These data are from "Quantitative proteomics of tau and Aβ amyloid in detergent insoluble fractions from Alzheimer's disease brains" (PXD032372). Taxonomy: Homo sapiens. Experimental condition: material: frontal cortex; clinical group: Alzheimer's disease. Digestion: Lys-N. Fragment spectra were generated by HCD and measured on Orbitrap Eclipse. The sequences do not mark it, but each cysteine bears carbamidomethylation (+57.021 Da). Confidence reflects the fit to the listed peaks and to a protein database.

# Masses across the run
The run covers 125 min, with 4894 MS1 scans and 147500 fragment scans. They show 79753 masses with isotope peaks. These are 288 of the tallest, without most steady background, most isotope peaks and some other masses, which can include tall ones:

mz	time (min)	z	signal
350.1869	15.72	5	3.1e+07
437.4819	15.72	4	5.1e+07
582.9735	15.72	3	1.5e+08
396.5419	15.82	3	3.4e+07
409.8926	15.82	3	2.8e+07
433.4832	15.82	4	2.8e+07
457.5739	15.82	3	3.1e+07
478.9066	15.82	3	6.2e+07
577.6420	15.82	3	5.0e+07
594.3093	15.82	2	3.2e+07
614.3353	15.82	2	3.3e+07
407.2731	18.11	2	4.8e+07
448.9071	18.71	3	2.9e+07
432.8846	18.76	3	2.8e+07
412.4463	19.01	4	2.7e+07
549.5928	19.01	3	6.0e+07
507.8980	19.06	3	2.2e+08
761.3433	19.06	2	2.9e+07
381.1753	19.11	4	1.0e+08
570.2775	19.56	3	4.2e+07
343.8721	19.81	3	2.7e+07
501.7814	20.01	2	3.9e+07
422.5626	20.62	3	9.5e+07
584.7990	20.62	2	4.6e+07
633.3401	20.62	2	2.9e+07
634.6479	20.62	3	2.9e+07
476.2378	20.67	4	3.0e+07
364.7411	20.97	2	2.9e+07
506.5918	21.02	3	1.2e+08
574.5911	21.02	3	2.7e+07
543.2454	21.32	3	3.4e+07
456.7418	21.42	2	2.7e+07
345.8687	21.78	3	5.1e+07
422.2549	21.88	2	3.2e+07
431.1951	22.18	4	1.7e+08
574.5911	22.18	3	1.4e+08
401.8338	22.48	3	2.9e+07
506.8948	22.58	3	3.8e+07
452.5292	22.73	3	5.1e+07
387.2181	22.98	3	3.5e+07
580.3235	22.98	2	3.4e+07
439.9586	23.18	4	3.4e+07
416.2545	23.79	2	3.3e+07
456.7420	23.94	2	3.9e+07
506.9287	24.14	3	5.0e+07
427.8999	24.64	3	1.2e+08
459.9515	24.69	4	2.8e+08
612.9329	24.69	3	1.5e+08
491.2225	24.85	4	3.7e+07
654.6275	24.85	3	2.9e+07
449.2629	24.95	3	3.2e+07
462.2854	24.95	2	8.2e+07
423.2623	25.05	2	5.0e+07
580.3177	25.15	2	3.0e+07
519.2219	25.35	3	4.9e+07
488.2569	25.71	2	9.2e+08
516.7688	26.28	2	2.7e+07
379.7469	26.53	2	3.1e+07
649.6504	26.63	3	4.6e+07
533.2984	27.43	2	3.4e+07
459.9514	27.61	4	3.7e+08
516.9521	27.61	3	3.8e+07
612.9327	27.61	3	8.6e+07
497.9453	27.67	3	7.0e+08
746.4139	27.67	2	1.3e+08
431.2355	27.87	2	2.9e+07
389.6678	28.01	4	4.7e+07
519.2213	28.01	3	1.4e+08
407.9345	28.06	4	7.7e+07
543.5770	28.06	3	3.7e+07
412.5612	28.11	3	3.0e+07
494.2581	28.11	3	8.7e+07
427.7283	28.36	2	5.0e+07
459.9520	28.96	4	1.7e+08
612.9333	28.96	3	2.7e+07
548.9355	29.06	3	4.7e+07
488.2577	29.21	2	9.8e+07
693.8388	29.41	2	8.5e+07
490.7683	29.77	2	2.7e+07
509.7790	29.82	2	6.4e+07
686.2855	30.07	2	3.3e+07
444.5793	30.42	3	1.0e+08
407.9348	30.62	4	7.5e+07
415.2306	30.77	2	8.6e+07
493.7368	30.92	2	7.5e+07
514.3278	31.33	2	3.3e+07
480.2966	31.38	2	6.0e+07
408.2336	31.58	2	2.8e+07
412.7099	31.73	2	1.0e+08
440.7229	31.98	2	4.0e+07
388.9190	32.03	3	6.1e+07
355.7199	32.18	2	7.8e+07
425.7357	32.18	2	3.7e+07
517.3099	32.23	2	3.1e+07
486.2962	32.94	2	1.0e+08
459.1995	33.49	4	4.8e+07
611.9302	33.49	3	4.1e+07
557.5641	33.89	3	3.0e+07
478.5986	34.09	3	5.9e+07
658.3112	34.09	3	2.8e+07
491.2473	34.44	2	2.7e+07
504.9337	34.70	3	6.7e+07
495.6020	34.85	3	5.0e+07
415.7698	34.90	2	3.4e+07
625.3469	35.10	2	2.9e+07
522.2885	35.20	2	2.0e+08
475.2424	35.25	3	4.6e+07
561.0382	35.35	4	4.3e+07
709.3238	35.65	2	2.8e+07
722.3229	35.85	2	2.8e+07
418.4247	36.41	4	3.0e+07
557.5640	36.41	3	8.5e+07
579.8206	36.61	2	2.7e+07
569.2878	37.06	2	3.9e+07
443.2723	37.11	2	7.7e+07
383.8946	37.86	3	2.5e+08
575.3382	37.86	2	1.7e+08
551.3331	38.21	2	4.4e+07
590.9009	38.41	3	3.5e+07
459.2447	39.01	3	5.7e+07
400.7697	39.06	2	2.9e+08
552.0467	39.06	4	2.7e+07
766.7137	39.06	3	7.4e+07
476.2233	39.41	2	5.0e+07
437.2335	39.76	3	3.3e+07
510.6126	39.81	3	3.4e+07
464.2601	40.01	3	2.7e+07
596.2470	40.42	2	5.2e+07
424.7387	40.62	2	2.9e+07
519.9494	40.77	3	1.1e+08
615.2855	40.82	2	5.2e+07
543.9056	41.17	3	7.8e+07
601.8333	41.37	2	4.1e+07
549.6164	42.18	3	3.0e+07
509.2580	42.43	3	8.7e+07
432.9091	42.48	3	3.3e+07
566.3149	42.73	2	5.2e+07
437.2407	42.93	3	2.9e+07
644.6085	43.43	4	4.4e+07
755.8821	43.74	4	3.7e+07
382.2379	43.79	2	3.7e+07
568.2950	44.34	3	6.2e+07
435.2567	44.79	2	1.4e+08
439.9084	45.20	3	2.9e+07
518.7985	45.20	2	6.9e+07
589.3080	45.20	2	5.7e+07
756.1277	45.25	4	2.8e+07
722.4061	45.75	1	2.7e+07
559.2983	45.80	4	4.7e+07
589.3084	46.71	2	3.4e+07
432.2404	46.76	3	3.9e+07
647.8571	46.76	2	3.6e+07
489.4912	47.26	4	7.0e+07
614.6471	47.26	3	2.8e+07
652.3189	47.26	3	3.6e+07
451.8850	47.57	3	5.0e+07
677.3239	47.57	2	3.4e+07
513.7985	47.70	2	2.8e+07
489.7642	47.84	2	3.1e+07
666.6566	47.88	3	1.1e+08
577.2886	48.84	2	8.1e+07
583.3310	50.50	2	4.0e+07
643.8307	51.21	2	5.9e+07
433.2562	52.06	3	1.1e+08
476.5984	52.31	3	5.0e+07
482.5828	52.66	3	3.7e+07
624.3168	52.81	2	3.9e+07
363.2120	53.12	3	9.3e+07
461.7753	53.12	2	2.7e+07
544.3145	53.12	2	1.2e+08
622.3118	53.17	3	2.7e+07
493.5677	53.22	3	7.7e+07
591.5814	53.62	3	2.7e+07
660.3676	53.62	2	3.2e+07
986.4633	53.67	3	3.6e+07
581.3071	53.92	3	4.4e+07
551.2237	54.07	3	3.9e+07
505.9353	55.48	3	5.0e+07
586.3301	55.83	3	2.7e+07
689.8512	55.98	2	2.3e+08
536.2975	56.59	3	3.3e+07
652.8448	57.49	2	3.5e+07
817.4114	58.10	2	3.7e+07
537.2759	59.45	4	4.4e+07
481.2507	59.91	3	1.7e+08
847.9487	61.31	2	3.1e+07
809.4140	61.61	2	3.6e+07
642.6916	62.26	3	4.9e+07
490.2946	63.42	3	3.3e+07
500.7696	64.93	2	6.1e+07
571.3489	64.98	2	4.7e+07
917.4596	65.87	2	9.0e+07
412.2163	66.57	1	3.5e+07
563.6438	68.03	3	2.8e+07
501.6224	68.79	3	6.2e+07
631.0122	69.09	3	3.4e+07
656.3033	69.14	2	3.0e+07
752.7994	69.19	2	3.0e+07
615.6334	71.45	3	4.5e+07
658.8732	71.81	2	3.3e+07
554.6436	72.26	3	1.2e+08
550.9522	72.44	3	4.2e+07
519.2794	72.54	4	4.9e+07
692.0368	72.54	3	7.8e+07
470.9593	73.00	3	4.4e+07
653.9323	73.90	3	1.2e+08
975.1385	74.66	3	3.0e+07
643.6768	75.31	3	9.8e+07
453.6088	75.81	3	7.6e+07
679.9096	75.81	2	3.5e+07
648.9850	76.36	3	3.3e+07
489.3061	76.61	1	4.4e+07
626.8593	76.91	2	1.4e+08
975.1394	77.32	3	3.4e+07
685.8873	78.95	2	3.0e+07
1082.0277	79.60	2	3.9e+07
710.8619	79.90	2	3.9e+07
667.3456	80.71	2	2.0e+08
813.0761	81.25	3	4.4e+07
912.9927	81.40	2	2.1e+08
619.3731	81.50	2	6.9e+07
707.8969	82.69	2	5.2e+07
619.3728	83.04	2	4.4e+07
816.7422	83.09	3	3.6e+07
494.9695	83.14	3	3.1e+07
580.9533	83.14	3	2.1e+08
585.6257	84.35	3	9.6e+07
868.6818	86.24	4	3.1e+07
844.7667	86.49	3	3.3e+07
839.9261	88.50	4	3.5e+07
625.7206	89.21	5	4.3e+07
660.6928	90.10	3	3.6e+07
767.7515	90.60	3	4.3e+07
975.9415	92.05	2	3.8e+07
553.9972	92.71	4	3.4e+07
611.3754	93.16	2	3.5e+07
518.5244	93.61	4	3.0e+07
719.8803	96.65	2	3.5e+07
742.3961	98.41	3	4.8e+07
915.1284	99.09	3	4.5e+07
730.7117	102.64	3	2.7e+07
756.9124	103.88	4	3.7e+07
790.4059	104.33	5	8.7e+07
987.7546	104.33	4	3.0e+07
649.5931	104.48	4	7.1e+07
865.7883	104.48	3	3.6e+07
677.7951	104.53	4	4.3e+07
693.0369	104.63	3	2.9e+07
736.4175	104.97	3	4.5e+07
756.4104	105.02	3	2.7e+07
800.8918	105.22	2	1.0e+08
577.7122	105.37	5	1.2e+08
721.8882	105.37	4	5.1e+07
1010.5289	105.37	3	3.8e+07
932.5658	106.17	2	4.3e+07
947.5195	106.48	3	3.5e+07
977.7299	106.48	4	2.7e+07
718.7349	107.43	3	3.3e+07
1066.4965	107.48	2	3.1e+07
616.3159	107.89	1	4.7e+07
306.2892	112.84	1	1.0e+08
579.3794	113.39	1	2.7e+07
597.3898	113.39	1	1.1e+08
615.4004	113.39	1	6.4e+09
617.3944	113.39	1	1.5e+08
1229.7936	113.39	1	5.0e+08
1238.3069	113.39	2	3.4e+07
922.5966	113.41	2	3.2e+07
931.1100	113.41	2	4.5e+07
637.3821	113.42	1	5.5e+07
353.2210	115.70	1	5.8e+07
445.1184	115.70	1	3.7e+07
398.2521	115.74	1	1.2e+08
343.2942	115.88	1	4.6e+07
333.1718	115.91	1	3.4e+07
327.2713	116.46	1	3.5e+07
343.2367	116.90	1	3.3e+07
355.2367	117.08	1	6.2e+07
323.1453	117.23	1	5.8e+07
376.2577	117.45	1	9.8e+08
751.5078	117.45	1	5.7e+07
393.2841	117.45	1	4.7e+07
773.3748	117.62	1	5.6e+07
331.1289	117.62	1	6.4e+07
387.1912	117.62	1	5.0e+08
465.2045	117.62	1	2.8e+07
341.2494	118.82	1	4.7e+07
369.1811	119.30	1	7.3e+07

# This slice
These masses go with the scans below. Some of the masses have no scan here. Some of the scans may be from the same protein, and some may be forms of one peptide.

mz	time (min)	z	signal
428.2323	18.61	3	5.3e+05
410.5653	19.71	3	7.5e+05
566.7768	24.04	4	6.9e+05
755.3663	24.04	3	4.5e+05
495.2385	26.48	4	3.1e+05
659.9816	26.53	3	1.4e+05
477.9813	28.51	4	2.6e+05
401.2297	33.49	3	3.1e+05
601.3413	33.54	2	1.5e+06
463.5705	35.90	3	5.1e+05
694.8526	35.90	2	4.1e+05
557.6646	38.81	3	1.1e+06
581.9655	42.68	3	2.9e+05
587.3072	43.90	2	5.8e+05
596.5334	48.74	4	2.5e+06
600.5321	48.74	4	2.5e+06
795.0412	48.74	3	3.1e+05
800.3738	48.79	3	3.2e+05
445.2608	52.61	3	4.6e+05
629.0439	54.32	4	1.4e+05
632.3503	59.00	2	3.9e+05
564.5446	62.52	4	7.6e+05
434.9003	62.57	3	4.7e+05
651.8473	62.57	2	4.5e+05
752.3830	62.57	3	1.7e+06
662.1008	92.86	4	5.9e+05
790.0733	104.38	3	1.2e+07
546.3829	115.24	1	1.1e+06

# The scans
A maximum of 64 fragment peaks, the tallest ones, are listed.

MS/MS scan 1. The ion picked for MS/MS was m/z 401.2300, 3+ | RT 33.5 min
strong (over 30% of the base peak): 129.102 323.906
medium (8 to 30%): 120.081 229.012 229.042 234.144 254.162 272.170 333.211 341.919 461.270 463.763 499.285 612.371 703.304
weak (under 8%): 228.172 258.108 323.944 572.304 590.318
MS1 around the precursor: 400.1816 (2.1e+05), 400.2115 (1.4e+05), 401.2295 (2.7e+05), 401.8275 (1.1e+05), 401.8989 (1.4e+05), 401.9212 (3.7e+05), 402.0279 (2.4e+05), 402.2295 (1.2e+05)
Explained peaks: 234.14 = y2 | 258.11 = internal EGA | 333.21 = y3 | 461.27 = y5 | 499.29 = b4 | 572.30 = y6-18 | 590.32 = y6 | 612.37 = b5
Proposed peptide: KLQELEGAVKS [99%]
Protein: Myosin-10 (MYH10, P35580)

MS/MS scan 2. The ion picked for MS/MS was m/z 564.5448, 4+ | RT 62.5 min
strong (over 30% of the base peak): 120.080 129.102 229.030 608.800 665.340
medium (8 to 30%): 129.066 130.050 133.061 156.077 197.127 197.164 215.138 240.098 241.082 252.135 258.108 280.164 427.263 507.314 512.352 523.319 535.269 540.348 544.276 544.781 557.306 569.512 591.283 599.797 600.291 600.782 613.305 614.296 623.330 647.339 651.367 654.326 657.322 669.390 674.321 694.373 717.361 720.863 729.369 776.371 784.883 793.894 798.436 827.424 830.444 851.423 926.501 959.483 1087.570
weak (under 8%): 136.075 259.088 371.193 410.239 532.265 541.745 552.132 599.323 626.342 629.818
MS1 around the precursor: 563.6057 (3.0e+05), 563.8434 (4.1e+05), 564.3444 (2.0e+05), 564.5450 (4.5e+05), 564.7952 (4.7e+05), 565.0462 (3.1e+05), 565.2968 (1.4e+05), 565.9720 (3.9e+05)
Explained peaks: 133.06 = y1 | 258.11 = y3-17 | 371.19 = internal QLE | 410.24 = b4-17 | 427.26 = b4 | 512.35 = a5 | 523.32 = b5-17 | 535.27 = y10-18^2 | 540.35 = b5 | 544.28 = y10^2 | 544.78 = y10^2 isotope | 599.80 = y11-18^2 | 600.29 = y11-17^2 | 608.80 = y11^2 | 613.31 = y6-18 | 614.30 = y6-17 | 665.34 = y12^2 | 669.39 = b6 | 720.86 = y13-17^2 | 729.37 = y13^2 | 784.88 = y14-18^2 | 793.89 = y14^2 | 798.44 = b7 | 830.44 = y8 | 926.50 = b8 | 959.48 = y9
Proposed peptide: KIGQLEEQLEQEAKERAAAN [99%]
Protein: Myosin-10 (MYH10, P35580)

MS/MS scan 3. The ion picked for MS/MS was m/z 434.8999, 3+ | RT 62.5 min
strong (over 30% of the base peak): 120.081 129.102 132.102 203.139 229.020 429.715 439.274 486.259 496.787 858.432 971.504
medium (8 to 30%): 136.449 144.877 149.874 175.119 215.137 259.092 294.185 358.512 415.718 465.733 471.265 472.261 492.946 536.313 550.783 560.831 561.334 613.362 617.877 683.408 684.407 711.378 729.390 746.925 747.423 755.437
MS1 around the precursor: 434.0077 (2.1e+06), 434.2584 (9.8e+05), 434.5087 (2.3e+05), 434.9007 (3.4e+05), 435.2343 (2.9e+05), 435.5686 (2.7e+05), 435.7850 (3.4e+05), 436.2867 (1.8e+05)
Explained peaks: 132.10 = y1 | 203.14 = y2 | 429.72 = b7^2 | 486.26 = b8^2 | 550.78 = b9^2 | 711.38 = b6-18 | 729.39 = b6 | 858.43 = b7 | 971.50 = b8
Proposed peptide: KRDLSEELEAL [99%]
Protein: Myosin-10 (MYH10, P35580)

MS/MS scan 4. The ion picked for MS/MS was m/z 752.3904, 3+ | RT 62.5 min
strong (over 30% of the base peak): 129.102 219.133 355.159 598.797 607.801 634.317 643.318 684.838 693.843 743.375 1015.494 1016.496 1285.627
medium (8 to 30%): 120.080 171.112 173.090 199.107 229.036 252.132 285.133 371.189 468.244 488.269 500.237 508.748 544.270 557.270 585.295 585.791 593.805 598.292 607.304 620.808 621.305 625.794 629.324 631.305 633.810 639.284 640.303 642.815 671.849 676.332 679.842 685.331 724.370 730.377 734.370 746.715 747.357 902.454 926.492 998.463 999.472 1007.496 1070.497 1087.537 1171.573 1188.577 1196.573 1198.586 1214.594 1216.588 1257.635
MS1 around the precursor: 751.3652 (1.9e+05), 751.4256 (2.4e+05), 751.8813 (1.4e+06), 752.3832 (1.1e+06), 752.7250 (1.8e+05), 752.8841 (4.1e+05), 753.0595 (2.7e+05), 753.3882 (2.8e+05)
Explained peaks: 544.27 = y10^2 | 631.31 = y6 | 746.72 = precursor-17^3 | 926.49 = b8 | 1007.50 = y18^2 | 1070.50 = y10-17 | 1087.54 = y10 | 1198.59 = y11-18 | 1216.59 = y11
Proposed peptide: KIGQLEEQLEQEAKERAAAN [90%]
Protein: Myosin-10 (MYH10, P35580)

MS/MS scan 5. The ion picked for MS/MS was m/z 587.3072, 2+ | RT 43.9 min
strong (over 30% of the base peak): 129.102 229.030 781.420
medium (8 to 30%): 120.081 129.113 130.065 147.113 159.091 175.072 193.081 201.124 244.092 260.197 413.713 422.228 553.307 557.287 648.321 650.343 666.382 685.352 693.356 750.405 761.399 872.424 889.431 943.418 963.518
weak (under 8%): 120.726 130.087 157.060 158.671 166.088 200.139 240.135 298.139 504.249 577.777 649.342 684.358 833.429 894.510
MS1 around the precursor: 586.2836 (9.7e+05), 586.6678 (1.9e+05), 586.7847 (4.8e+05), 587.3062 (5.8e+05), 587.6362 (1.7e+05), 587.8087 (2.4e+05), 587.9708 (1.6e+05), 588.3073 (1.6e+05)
Explained peaks: 175.07 = y2-18 | 193.08 = y2 | 200.14 = b2 | 553.31 = b6 | 666.38 = b7 | 781.42 = b8 | 894.51 = b9 | 963.52 = b10-18
Proposed peptide: KAQGPAIDLSSS [99%]
Protein: Formin-like protein 2 (FMNL2, Q96PY5)

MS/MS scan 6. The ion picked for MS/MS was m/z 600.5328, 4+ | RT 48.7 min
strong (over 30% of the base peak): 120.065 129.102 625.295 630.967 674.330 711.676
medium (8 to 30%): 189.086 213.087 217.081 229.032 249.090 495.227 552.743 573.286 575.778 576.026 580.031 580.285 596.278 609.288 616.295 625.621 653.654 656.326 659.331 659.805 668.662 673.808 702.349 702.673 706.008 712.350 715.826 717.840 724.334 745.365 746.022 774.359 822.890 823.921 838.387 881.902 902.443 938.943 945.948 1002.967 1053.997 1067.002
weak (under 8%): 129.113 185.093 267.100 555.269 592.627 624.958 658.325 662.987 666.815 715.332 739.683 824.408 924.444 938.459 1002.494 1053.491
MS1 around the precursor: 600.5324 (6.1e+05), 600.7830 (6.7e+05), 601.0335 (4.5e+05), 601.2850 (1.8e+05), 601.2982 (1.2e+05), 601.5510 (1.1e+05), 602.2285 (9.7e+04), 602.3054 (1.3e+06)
Explained peaks: 120.07 = y1 | 129.11 = immonium R | 249.09 = y2-18 | 267.10 = y2 | 573.29 = b5 | 592.63 = b15^3 | 596.28 = precursor-17^4 | 630.97 = b16^3 | 656.33 = b6-18 | 668.66 = b17^3 | 674.33 = b6 | 711.68 = b18^3 | 823.92 = b14^2 | 902.44 = b8 | 945.95 = b16^2 | 1002.49 = b17^2 | 1067.00 = b18^2
Proposed peptide: KSELDTIDSQHRVHEDIEM(+15.99)T [90%]
Protein: Excitatory amino acid transporter 2 (SLC1A2, P43004)

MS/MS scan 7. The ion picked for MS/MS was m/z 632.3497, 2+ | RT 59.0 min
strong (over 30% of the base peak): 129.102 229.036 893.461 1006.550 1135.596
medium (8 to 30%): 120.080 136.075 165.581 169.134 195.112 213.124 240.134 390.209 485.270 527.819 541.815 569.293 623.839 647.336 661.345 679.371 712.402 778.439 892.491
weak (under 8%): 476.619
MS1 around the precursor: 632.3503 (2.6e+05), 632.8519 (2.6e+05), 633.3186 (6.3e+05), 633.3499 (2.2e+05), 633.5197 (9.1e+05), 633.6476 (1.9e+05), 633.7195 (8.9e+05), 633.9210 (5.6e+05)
Explained peaks: 136.08 = immonium Y | 240.13 = b2-18 | 485.27 = b8^2 | 541.82 = b9^2 | 623.84 = precursor-17^2 | 679.37 = y5 | 778.44 = y6 | 893.46 = y7 | 1006.55 = y8 | 1135.60 = y9
Proposed peptide: KELDVVREIY [99%]
Protein: Formin-like protein 2 (FMNL2, Q96PY5)

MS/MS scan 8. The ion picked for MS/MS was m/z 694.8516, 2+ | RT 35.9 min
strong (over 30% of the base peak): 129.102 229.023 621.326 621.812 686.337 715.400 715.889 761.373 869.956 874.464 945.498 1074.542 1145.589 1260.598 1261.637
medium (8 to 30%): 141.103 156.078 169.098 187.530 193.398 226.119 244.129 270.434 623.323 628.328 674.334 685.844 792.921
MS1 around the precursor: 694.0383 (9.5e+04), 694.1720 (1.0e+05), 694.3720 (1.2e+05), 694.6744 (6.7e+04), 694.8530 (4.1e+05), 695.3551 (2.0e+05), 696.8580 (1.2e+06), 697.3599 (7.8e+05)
Explained peaks: 226.12 = b2-18 | 244.13 = b2 | 621.33 = b11^2 | 621.81 = y11-18^2 | 628.33 = b6 | 674.33 = y5 | 685.84 = precursor-18^2 | 686.34 = precursor-17^2 | 761.37 = y6 | 874.46 = y7 | 945.50 = y8 | 1074.54 = y9 | 1145.59 = y10 | 1260.60 = y11
Proposed peptide: KDAEALSQRLEE [99%]
Protein: Myosin-10 (MYH10, P35580)

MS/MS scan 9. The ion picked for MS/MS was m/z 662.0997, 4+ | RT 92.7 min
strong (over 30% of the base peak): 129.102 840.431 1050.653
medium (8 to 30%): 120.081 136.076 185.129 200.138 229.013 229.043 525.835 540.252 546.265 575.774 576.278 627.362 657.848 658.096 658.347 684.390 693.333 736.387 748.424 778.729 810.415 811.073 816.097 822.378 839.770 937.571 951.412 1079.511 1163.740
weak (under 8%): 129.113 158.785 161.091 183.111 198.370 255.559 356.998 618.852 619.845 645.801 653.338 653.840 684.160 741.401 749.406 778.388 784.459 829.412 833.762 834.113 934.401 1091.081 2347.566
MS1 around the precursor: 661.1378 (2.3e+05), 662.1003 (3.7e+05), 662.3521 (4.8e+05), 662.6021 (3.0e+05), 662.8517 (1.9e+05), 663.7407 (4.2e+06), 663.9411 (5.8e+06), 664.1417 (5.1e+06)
Explained peaks: 120.08 = immonium F | 129.11 = immonium R | 183.11 = b2-17 | 200.14 = b2 | 540.25 = y8^2 | 546.27 = y4 | 575.77 = y9^2 | 576.28 = y9^2 isotope | 618.85 = b12-17^2 | 627.36 = b12^2 | 657.85 = precursor-17^4 | 658.10 = precursor-17^4 isotope | 658.35 = precursor-17^4 2nd isotope | 693.33 = y5 | 748.42 = b14^2 | 778.39 = y20^3 | 816.10 = y21^3 | 822.38 = y6 | 839.77 = y22^3 | 934.40 = y7-17 | 951.41 = y7 | 1079.51 = y8
Proposed peptide: KALSLARALEEALEAKEEFERQN [90%]
Protein: Myosin-10 (MYH10, P35580)

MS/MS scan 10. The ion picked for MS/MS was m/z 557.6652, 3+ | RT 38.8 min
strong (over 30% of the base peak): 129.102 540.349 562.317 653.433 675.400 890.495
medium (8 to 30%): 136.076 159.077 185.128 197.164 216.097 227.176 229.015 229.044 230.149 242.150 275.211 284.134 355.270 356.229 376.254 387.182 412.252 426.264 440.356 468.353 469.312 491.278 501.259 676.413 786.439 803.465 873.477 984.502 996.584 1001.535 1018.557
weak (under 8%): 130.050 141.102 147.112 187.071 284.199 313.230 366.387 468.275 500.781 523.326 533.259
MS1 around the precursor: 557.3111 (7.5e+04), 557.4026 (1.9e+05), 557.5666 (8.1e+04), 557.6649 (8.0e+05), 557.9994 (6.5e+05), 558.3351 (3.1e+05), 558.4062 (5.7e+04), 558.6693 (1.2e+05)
Explained peaks: 129.10 = y1-18 | 147.11 = y1 | 159.08 = internal AD-28 | 185.13 = internal LA | 187.07 = internal AD | 216.10 = internal QS | 230.15 = internal TK | 242.15 = internal LQ | 275.21 = y2 | 284.20 = internal VLA | 356.23 = b3 | 376.25 = y3 | 412.25 = internal QVLA | 469.31 = b4 | 491.28 = y4 | 500.78 = y9-18^2 | 501.26 = y9-17^2 | 523.33 = b5-17 | 540.35 = b5 | 562.32 = y5 | 653.43 = b6 | 675.40 = y6 | 786.44 = y7-17 | 803.47 = y7 | 873.48 = y8-17 | 890.50 = y8 | 996.58 = b9 | 1001.54 = y9-17 | 1018.56 = y9
Proposed peptide: KQVLALQSQLADTKK [99%]
Protein: Myosin-10 (MYH10, P35580)

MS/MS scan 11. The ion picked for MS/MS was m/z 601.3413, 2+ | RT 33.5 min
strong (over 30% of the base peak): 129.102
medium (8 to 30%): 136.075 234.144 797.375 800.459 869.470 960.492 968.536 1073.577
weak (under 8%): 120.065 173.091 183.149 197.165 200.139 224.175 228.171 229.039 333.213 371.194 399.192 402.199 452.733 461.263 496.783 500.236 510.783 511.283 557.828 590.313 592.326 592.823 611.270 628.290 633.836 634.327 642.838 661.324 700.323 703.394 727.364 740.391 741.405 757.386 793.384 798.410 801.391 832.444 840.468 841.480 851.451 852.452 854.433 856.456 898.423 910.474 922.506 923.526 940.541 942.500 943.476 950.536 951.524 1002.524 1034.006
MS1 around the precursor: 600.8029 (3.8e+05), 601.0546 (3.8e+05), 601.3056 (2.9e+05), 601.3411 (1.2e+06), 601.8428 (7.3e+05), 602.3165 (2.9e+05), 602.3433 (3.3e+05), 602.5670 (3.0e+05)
Same neutral mass as scan 1, in a different charge state and at about the same time. Shared peaks include scan 1's y2, y3, y5 and y6.
Explained peaks: 224.18 = b2-18 | 234.14 = y2 | 333.21 = y3 | 461.26 = y5 | 500.24 = internal QELE | 590.31 = y6 | 592.33 = precursor-18^2 | 592.82 = precursor-17^2 | 703.39 = y7 | 741.41 = b6 | 832.44 = y8 | 851.45 = b8-18 | 852.45 = b8-17 | 869.47 = b8 | 940.54 = a9 | 942.50 = y9-18 | 943.48 = y9-17 | 950.54 = b9-18 | 951.52 = b9-17 | 960.49 = y9 | 968.54 = b9 | 1073.58 = y10
Proposed peptide: KLQELEGAVKS [99%]
Protein: Myosin-10 (MYH10, P35580)

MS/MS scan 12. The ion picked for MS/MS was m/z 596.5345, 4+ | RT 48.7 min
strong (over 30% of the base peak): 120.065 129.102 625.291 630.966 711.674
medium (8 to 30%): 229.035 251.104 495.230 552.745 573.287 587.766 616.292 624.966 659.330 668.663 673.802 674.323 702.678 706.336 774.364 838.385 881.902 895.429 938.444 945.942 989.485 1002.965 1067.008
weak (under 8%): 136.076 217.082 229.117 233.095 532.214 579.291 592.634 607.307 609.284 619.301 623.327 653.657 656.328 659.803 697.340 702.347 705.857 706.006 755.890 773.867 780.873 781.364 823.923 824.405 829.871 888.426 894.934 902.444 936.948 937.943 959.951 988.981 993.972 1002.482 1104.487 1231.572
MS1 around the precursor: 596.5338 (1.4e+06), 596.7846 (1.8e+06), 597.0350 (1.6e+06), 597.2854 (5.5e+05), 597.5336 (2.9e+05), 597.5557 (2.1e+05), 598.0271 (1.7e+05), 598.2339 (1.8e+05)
Against scan 6, the neutral mass is about 15.99 Da lighter. Recurring here: that scan's b15^3, b16^2, b16^3, b17^2, b17^3, b18^2, b18^3 and y1. Moved by the same mass: scan 6's y2 to 251.10.
Explained peaks: 120.07 = y1 | 217.08 = internal SE | 229.12 = internal LD | 233.10 = y2-18 | 251.10 = y2 | 573.29 = b5 | 592.63 = b15^3 | 619.30 = b11-17^2 | 625.29 = y10-17^2 | 630.97 = b16^3 | 656.33 = b6-18 | 668.66 = b17^3 | 674.32 = b6 | 697.34 = b12-17^2 | 705.86 = b12^2 | 711.67 = b18^3 | 823.92 = b14^2 | 888.43 = b15^2 | 902.44 = b8 | 936.95 = b16-18^2 | 945.94 = b16^2 | 989.49 = b9 | 993.97 = b17-17^2 | 1002.48 = b17^2 | 1067.01 = b18^2
Proposed peptide: KSELDTIDSQHRVHEDIEMT [99%]
Protein: Excitatory amino acid transporter 2 (SLC1A2, P43004)

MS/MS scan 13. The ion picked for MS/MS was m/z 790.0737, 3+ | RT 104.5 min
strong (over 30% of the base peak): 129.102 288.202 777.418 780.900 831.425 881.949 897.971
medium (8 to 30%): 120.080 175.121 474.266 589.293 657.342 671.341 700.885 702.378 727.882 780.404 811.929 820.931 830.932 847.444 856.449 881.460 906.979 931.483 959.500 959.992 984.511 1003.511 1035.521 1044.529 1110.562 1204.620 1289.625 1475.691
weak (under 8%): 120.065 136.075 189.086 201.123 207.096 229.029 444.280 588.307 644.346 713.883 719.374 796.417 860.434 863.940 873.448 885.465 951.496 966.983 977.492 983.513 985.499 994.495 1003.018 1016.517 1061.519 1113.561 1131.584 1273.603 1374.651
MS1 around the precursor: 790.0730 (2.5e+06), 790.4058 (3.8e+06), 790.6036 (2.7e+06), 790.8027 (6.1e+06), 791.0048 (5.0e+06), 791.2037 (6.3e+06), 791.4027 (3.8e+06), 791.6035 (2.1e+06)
Explained peaks: 120.08 = immonium F | 136.08 = immonium Y | 589.29 = y5 | 702.38 = y6 | 881.46 = b16-18^2 | 881.95 = b16-17^2 | 959.50 = y8 | 1035.52 = y18^2 | 1204.62 = y11
Proposed peptide: KIGQKSYDPFASSEKIQQQVS [90%]
Protein: Inositol polyphosphate multikinase (IPMK, Q8NFU5)
Apparently also in the isolation window: KLTTPTYGDLNHLVSATMSGVTTCLRFPGQLNADLR/5 at m/z 790.40, with 288.20 = y2 | 444.28 = b4 | 474.27 = y4 | 588.31 = y5 | 977.49 = b9

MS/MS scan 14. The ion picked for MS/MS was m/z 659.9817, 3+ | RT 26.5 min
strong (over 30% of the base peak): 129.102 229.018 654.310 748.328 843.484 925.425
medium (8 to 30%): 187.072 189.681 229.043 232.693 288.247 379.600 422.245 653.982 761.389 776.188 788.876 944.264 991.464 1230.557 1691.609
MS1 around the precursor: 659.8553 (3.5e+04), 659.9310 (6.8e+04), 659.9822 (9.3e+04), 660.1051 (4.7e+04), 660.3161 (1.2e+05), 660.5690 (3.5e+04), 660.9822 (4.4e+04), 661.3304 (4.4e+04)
Explained peaks: 129.10 = y1-18 | 422.25 = y6^2 | 653.98 = precursor-18^3 | 654.31 = precursor-17^3 | 748.33 = b7 | 788.88 = y12^2 | 843.48 = y6 | 925.43 = y15^2
Proposed peptide: KSADCSVEEEPWKREK [90%]
Protein: Excitatory amino acid transporter 2 (SLC1A2, P43004)

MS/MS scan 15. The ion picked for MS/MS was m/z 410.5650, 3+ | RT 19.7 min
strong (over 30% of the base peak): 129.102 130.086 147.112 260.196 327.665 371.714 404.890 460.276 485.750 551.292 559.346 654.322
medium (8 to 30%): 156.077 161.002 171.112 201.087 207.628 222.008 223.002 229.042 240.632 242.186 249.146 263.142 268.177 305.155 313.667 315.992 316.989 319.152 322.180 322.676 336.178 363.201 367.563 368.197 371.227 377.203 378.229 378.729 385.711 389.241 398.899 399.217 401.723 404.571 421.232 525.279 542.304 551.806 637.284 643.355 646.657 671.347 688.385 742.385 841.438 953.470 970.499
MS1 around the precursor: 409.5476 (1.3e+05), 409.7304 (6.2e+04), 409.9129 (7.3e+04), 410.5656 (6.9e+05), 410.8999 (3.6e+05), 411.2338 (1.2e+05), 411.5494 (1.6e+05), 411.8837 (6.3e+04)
Explained peaks: 129.10 = y1-18 | 130.09 = y1-17 | 147.11 = y1 | 171.11 = internal VA | 201.09 = internal AE | 207.63 = b3^2 | 242.19 = y2-18 | 260.20 = y2 | 263.14 = b4-17^2 | 268.18 = b2-17 | 327.67 = b5-17^2 | 336.18 = b5^2 | 371.23 = y3-18 | 377.20 = b6-17^2 | 385.71 = b6^2 | 389.24 = y3 | 404.57 = precursor-18^3 | 404.89 = precursor-17^3 | 421.23 = b7^2 | 460.28 = y4 | 485.75 = b8^2 | 525.28 = b4-17 | 542.30 = b4 | 551.29 = y9^2 | 559.35 = y5 | 643.36 = a5 | 654.32 = b5-17 | 671.35 = b5 | 688.39 = y6 | 841.44 = b7 | 953.47 = b8-17 | 970.50 = b8
Proposed peptide: KREQEVAELK [99%]
Protein: Myosin-10 (MYH10, P35580)

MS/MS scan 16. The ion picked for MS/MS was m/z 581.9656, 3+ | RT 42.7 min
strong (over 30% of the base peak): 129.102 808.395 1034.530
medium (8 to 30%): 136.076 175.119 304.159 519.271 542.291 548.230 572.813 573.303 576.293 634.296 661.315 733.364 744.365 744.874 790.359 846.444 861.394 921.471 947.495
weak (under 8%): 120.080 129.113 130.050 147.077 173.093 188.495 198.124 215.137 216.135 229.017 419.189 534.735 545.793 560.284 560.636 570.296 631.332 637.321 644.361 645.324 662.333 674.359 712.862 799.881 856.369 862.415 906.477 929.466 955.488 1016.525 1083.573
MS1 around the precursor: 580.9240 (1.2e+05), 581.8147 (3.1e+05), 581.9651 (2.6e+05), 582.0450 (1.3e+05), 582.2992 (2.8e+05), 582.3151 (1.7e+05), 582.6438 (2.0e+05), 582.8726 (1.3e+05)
Explained peaks: 120.08 = b2-18^2 | 129.11 = immonium R | 175.12 = y1 | 304.16 = y2 | 419.19 = y3 | 542.29 = b9^2 | 548.23 = y4 | 576.29 = precursor-17^3 | 661.32 = y5 | 744.37 = y12^2 | 790.36 = y6 | 799.88 = y13-17^2 | 808.40 = y13^2 | 861.39 = y7 | 1083.57 = b9
Proposed peptide: KQVRELEAELEDER [99%]
Protein: Myosin-10 (MYH10, P35580)
Apparently also in the isolation window: KSTLVDALCR/2 at m/z 581.81, with 216.14 = b2 | 519.27 = y4 | 634.30 = y5 | 644.36 = b6 | 733.36 = y6 | 846.44 = y7 | 947.50 = y8 | 1034.53 = y9

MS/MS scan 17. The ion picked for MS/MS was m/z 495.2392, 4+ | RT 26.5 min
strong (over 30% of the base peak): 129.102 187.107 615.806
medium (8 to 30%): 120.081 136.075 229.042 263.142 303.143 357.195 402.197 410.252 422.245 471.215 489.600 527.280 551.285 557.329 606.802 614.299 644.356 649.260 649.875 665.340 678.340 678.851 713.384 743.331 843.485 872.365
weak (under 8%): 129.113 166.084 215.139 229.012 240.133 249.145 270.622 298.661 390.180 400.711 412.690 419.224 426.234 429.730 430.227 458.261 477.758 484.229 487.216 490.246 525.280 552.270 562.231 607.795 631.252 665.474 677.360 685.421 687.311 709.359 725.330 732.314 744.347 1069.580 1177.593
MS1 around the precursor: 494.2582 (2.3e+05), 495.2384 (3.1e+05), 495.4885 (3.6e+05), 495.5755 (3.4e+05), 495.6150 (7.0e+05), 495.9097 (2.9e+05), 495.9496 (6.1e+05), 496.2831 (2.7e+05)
Explained peaks: 129.10 = y1-18 | 129.11 = immonium R | 402.20 = b4 | 422.25 = y6^2 | 477.76 = y7-18^2 | 551.29 = y8^2 | 562.23 = b5 | 606.80 = y9-18^2 | 615.81 = y9^2 | 631.25 = b6-18 | 649.26 = b6 | 665.34 = y10^2 | 843.49 = y6
Proposed peptide: KSADCSVEEEPWKREK [90%]
Protein: Excitatory amino acid transporter 2 (SLC1A2, P43004)
Apparently also in the isolation window: KTLDVKSPEAKTPA/3 at m/z 495.61, with 187.11 = y2 | 458.26 = b4 | 557.33 = b5 | 685.42 = b6 | 713.38 = y7 | 1069.58 = b10

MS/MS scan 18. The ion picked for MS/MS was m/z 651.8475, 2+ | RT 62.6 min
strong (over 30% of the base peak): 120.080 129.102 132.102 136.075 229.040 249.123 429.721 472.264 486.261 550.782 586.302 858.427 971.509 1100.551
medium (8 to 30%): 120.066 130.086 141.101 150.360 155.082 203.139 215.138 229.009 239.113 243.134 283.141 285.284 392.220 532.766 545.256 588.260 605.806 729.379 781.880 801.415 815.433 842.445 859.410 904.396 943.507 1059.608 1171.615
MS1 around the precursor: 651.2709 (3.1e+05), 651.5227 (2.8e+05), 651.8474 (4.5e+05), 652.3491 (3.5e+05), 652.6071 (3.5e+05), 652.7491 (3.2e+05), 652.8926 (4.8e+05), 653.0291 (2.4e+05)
Same neutral mass as scan 3, at another charge and at about the same time. The peaks in common include scan 3's b6, b7, b7^2, b8, b8^2, b9^2, y1 and y2.
Explained peaks: 132.10 = y1 | 203.14 = y2 | 429.72 = b7^2 | 486.26 = b8^2 | 550.78 = b9^2 | 586.30 = b10^2 | 729.38 = b6 | 858.43 = b7 | 971.51 = b8 | 1100.55 = b9 | 1171.62 = b10
Proposed peptide: KRDLSEELEAL [99%]
Protein: Myosin-10 (MYH10, P35580)

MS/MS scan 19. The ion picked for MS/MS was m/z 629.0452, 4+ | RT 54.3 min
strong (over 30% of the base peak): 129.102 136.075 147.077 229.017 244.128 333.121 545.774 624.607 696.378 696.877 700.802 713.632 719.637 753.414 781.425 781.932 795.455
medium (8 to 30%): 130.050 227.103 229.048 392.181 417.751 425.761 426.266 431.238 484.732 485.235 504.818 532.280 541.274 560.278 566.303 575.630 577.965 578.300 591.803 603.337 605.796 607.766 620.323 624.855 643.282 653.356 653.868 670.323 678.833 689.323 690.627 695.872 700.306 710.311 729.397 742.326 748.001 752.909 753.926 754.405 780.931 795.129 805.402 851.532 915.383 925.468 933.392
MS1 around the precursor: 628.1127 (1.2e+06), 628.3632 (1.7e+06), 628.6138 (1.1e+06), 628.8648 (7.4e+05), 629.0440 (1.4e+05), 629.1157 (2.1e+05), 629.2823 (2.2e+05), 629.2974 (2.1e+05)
Explained peaks: 130.05 = y1-17 | 147.08 = y1 | 431.24 = y4 | 484.73 = b8^2 | 485.24 = b8^2 isotope | 532.28 = b9-18^2 | 541.27 = b9^2 | 560.28 = y5 | 605.80 = b10^2 | 643.28 = y11-18^2 | 670.32 = b11^2 | 689.32 = y6 | 915.38 = y8-18 | 933.39 = y8
Proposed peptide: KM(+15.99)QAHIQDLEEQLDEEEGARQ [90%]
Protein: Myosin-10 (MYH10, P35580)

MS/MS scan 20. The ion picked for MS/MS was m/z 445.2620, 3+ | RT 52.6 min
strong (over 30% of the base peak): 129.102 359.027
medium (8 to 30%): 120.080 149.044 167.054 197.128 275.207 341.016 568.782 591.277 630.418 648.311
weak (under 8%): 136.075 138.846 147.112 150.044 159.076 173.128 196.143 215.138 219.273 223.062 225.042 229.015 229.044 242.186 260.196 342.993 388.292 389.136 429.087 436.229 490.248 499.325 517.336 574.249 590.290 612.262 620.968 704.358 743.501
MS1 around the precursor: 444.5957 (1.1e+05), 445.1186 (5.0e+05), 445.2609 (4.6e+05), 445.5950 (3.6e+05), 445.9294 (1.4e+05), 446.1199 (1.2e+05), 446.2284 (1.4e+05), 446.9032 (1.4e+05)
Explained peaks: 120.08 = immonium F | 129.10 = y1-18 | 147.11 = y1 | 275.21 = y2 | 388.29 = y3 | 499.33 = y4-18 | 517.34 = y4 | 574.25 = b5-17 | 591.28 = b5 | 630.42 = y5 | 704.36 = b6 | 743.50 = y6
Proposed peptide: KFDAELLEIKK [99%]
Protein: RWD domain-containing protein 1 (RWDD1, Q9H446)

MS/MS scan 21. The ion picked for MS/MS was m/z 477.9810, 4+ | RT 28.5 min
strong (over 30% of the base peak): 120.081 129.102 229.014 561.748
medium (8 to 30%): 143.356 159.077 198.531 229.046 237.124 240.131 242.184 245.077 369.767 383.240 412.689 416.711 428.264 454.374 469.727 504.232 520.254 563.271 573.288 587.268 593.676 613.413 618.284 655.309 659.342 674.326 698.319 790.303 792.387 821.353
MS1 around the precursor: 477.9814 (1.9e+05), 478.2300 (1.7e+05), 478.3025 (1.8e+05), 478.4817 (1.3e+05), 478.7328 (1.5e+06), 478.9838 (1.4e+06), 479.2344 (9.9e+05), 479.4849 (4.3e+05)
Explained peaks: 245.08 = y2-18 | 504.23 = y8^2 | 561.75 = y9^2 | 573.29 = b5 | 618.28 = y10^2 | 655.31 = y5 | 674.33 = b6 | 792.39 = y6
Proposed peptide: KSELDTIDSQHRVHED [90%]
Protein: Excitatory amino acid transporter 2 (SLC1A2, P43004)

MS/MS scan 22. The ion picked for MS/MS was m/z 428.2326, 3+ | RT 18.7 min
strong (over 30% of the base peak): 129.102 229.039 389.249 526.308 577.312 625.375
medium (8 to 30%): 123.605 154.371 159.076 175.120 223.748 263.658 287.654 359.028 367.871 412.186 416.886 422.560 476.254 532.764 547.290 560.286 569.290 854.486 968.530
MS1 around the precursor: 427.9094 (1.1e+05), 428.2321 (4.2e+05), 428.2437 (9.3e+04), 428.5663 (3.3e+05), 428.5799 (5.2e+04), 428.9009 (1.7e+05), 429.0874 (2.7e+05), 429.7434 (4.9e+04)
Explained peaks: 175.12 = y1 | 263.66 = y4^2 | 389.25 = y3 | 412.19 = b4-17 | 422.56 = precursor-17^3 | 476.25 = y8-17^2 | 526.31 = y4 | 569.29 = y10-17^2 | 625.38 = y5 | 854.49 = y7 | 968.53 = y8
Proposed peptide: KDANTQVHTLR [99%]
Protein: Formin-like protein 2 (FMNL2, Q96PY5)

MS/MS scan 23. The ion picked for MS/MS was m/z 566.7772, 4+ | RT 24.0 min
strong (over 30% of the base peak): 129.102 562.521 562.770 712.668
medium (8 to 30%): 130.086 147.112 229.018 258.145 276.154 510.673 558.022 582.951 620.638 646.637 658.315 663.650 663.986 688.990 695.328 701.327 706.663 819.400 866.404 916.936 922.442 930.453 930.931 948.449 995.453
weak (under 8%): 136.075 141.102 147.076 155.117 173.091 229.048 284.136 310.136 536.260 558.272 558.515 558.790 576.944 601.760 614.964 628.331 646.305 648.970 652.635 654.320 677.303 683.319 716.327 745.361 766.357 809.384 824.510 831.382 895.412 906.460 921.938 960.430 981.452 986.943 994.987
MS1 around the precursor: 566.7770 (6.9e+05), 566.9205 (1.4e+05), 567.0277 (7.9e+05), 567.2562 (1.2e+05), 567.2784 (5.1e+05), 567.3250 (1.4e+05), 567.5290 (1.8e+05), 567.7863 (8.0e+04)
Explained peaks: 129.10 = y1-18 | 130.09 = y1-17 | 147.11 = y1 | 258.15 = y2-18 | 276.15 = y2 | 558.79 = b9^2 | 562.52 = precursor-17^4 | 562.77 = precursor-17^4 isotope | 620.64 = b15^3 | 646.31 = y15^3 | 646.64 = y15^3 isotope | 663.65 = b16^3 | 663.99 = b16^3 isotope | 688.99 = y16^3 | 695.33 = y11^2 | 706.66 = b17^3 | 712.67 = y17^3 | 895.41 = y14^2 | 921.94 = b15-17^2 | 922.44 = b15-17^2 isotope | 930.45 = b15^2 | 960.43 = y15-17^2 | 994.99 = b16^2
Proposed peptide: KAQFERDLQTRDEQNEEK [99%]
Protein: Myosin-10 (MYH10, P35580)

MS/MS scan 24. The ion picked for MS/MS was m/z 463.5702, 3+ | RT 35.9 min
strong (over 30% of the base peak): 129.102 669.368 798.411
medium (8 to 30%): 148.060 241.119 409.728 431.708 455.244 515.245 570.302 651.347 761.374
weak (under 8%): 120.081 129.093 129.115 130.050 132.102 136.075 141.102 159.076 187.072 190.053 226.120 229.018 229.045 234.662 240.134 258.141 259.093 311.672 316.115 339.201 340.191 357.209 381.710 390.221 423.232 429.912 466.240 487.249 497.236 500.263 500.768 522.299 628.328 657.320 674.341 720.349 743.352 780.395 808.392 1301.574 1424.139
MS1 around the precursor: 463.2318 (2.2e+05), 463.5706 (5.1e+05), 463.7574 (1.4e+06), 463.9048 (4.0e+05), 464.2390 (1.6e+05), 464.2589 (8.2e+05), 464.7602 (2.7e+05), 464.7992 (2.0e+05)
Same neutral mass as scan 8, in a different charge state and at about the same time. Recurring here: scan 8's b6, y5 and y6.
Explained peaks: 129.12 = immonium R | 130.05 = y1-18 | 148.06 = y1 | 226.12 = b2-18 | 259.09 = y2-18 | 487.25 = a5 | 497.24 = b5-18 | 500.26 = b9^2 | 500.77 = b9^2 isotope | 515.25 = b5 | 628.33 = b6 | 657.32 = y5-17 | 674.34 = y5 | 761.37 = y6
Proposed peptide: KDAEALSQRLEE [90%]
Protein: Myosin-10 (MYH10, P35580)

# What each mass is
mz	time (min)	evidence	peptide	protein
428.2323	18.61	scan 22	KDANTQVHTLR	FMNL2
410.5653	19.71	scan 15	KREQEVAELK	MYH10
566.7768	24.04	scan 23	KAQFERDLQTRDEQNEEK	MYH10
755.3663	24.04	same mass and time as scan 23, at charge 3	KAQFERDLQTRDEQNEEK	MYH10
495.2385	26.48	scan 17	KSADCSVEEEPWKREK	SLC1A2
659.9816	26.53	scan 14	KSADCSVEEEPWKREK	SLC1A2
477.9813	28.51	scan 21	KSELDTIDSQHRVHED	SLC1A2
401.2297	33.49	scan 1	KLQELEGAVKS	MYH10
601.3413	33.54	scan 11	KLQELEGAVKS	MYH10
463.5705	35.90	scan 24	KDAEALSQRLEE	MYH10
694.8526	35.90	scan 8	KDAEALSQRLEE	MYH10
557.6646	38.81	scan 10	KQVLALQSQLADTKK	MYH10
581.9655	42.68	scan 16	KQVRELEAELEDER	MYH10
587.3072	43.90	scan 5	KAQGPAIDLSSS	FMNL2
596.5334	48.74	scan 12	KSELDTIDSQHRVHEDIEMT	SLC1A2
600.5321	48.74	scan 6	KSELDTIDSQHRVHEDIEM(+15.99)T	SLC1A2
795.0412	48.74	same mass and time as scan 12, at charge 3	KSELDTIDSQHRVHEDIEMT	SLC1A2
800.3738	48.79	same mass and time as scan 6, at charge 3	KSELDTIDSQHRVHEDIEM(+15.99)T	SLC1A2
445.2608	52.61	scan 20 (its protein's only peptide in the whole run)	KFDAELLEIKK	RWDD1 (rests on one peptide)
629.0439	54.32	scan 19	KM(+15.99)QAHIQDLEEQLDEEEGARQ	MYH10
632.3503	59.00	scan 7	KELDVVREIY	FMNL2
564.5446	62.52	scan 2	KIGQLEEQLEQEAKERAAAN	MYH10
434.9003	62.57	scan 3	KRDLSEELEAL	MYH10
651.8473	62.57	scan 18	KRDLSEELEAL	MYH10
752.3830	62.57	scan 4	KIGQLEEQLEQEAKERAAAN	MYH10
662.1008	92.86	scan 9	KALSLARALEEALEAKEEFERQN	MYH10
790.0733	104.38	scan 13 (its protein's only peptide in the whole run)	KIGQKSYDPFASSEKIQQQVS	IPMK (rests on one peptide)
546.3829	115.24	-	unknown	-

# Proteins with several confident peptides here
- Scans 1, 2, 3, 4, 8, 9, 10, 11, 15, 16, 18, 19, 23 and 24: 10 peptides of Myosin-10 (MYH10, P35580). These scans cover residues 947-967, 1141-1151, 1171-1180, 1364-1378, 1399-1410, 1484-1506, 1573-1590, 1596-1609, 1800-1810 and 1822-1841 of its 1976 residues.
- Scans 5, 7 and 22: 3 peptides of Formin-like protein 2 (FMNL2, Q96PY5). These scans cover residues 432-452 and 668-679 of its 1086 residues.
- Scans 6, 12, 14, 17 and 21: 3 peptides of Excitatory amino acid transporter 2 (SLC1A2, P43004). These scans cover residues 498-517 and 559-574 of its 574 residues.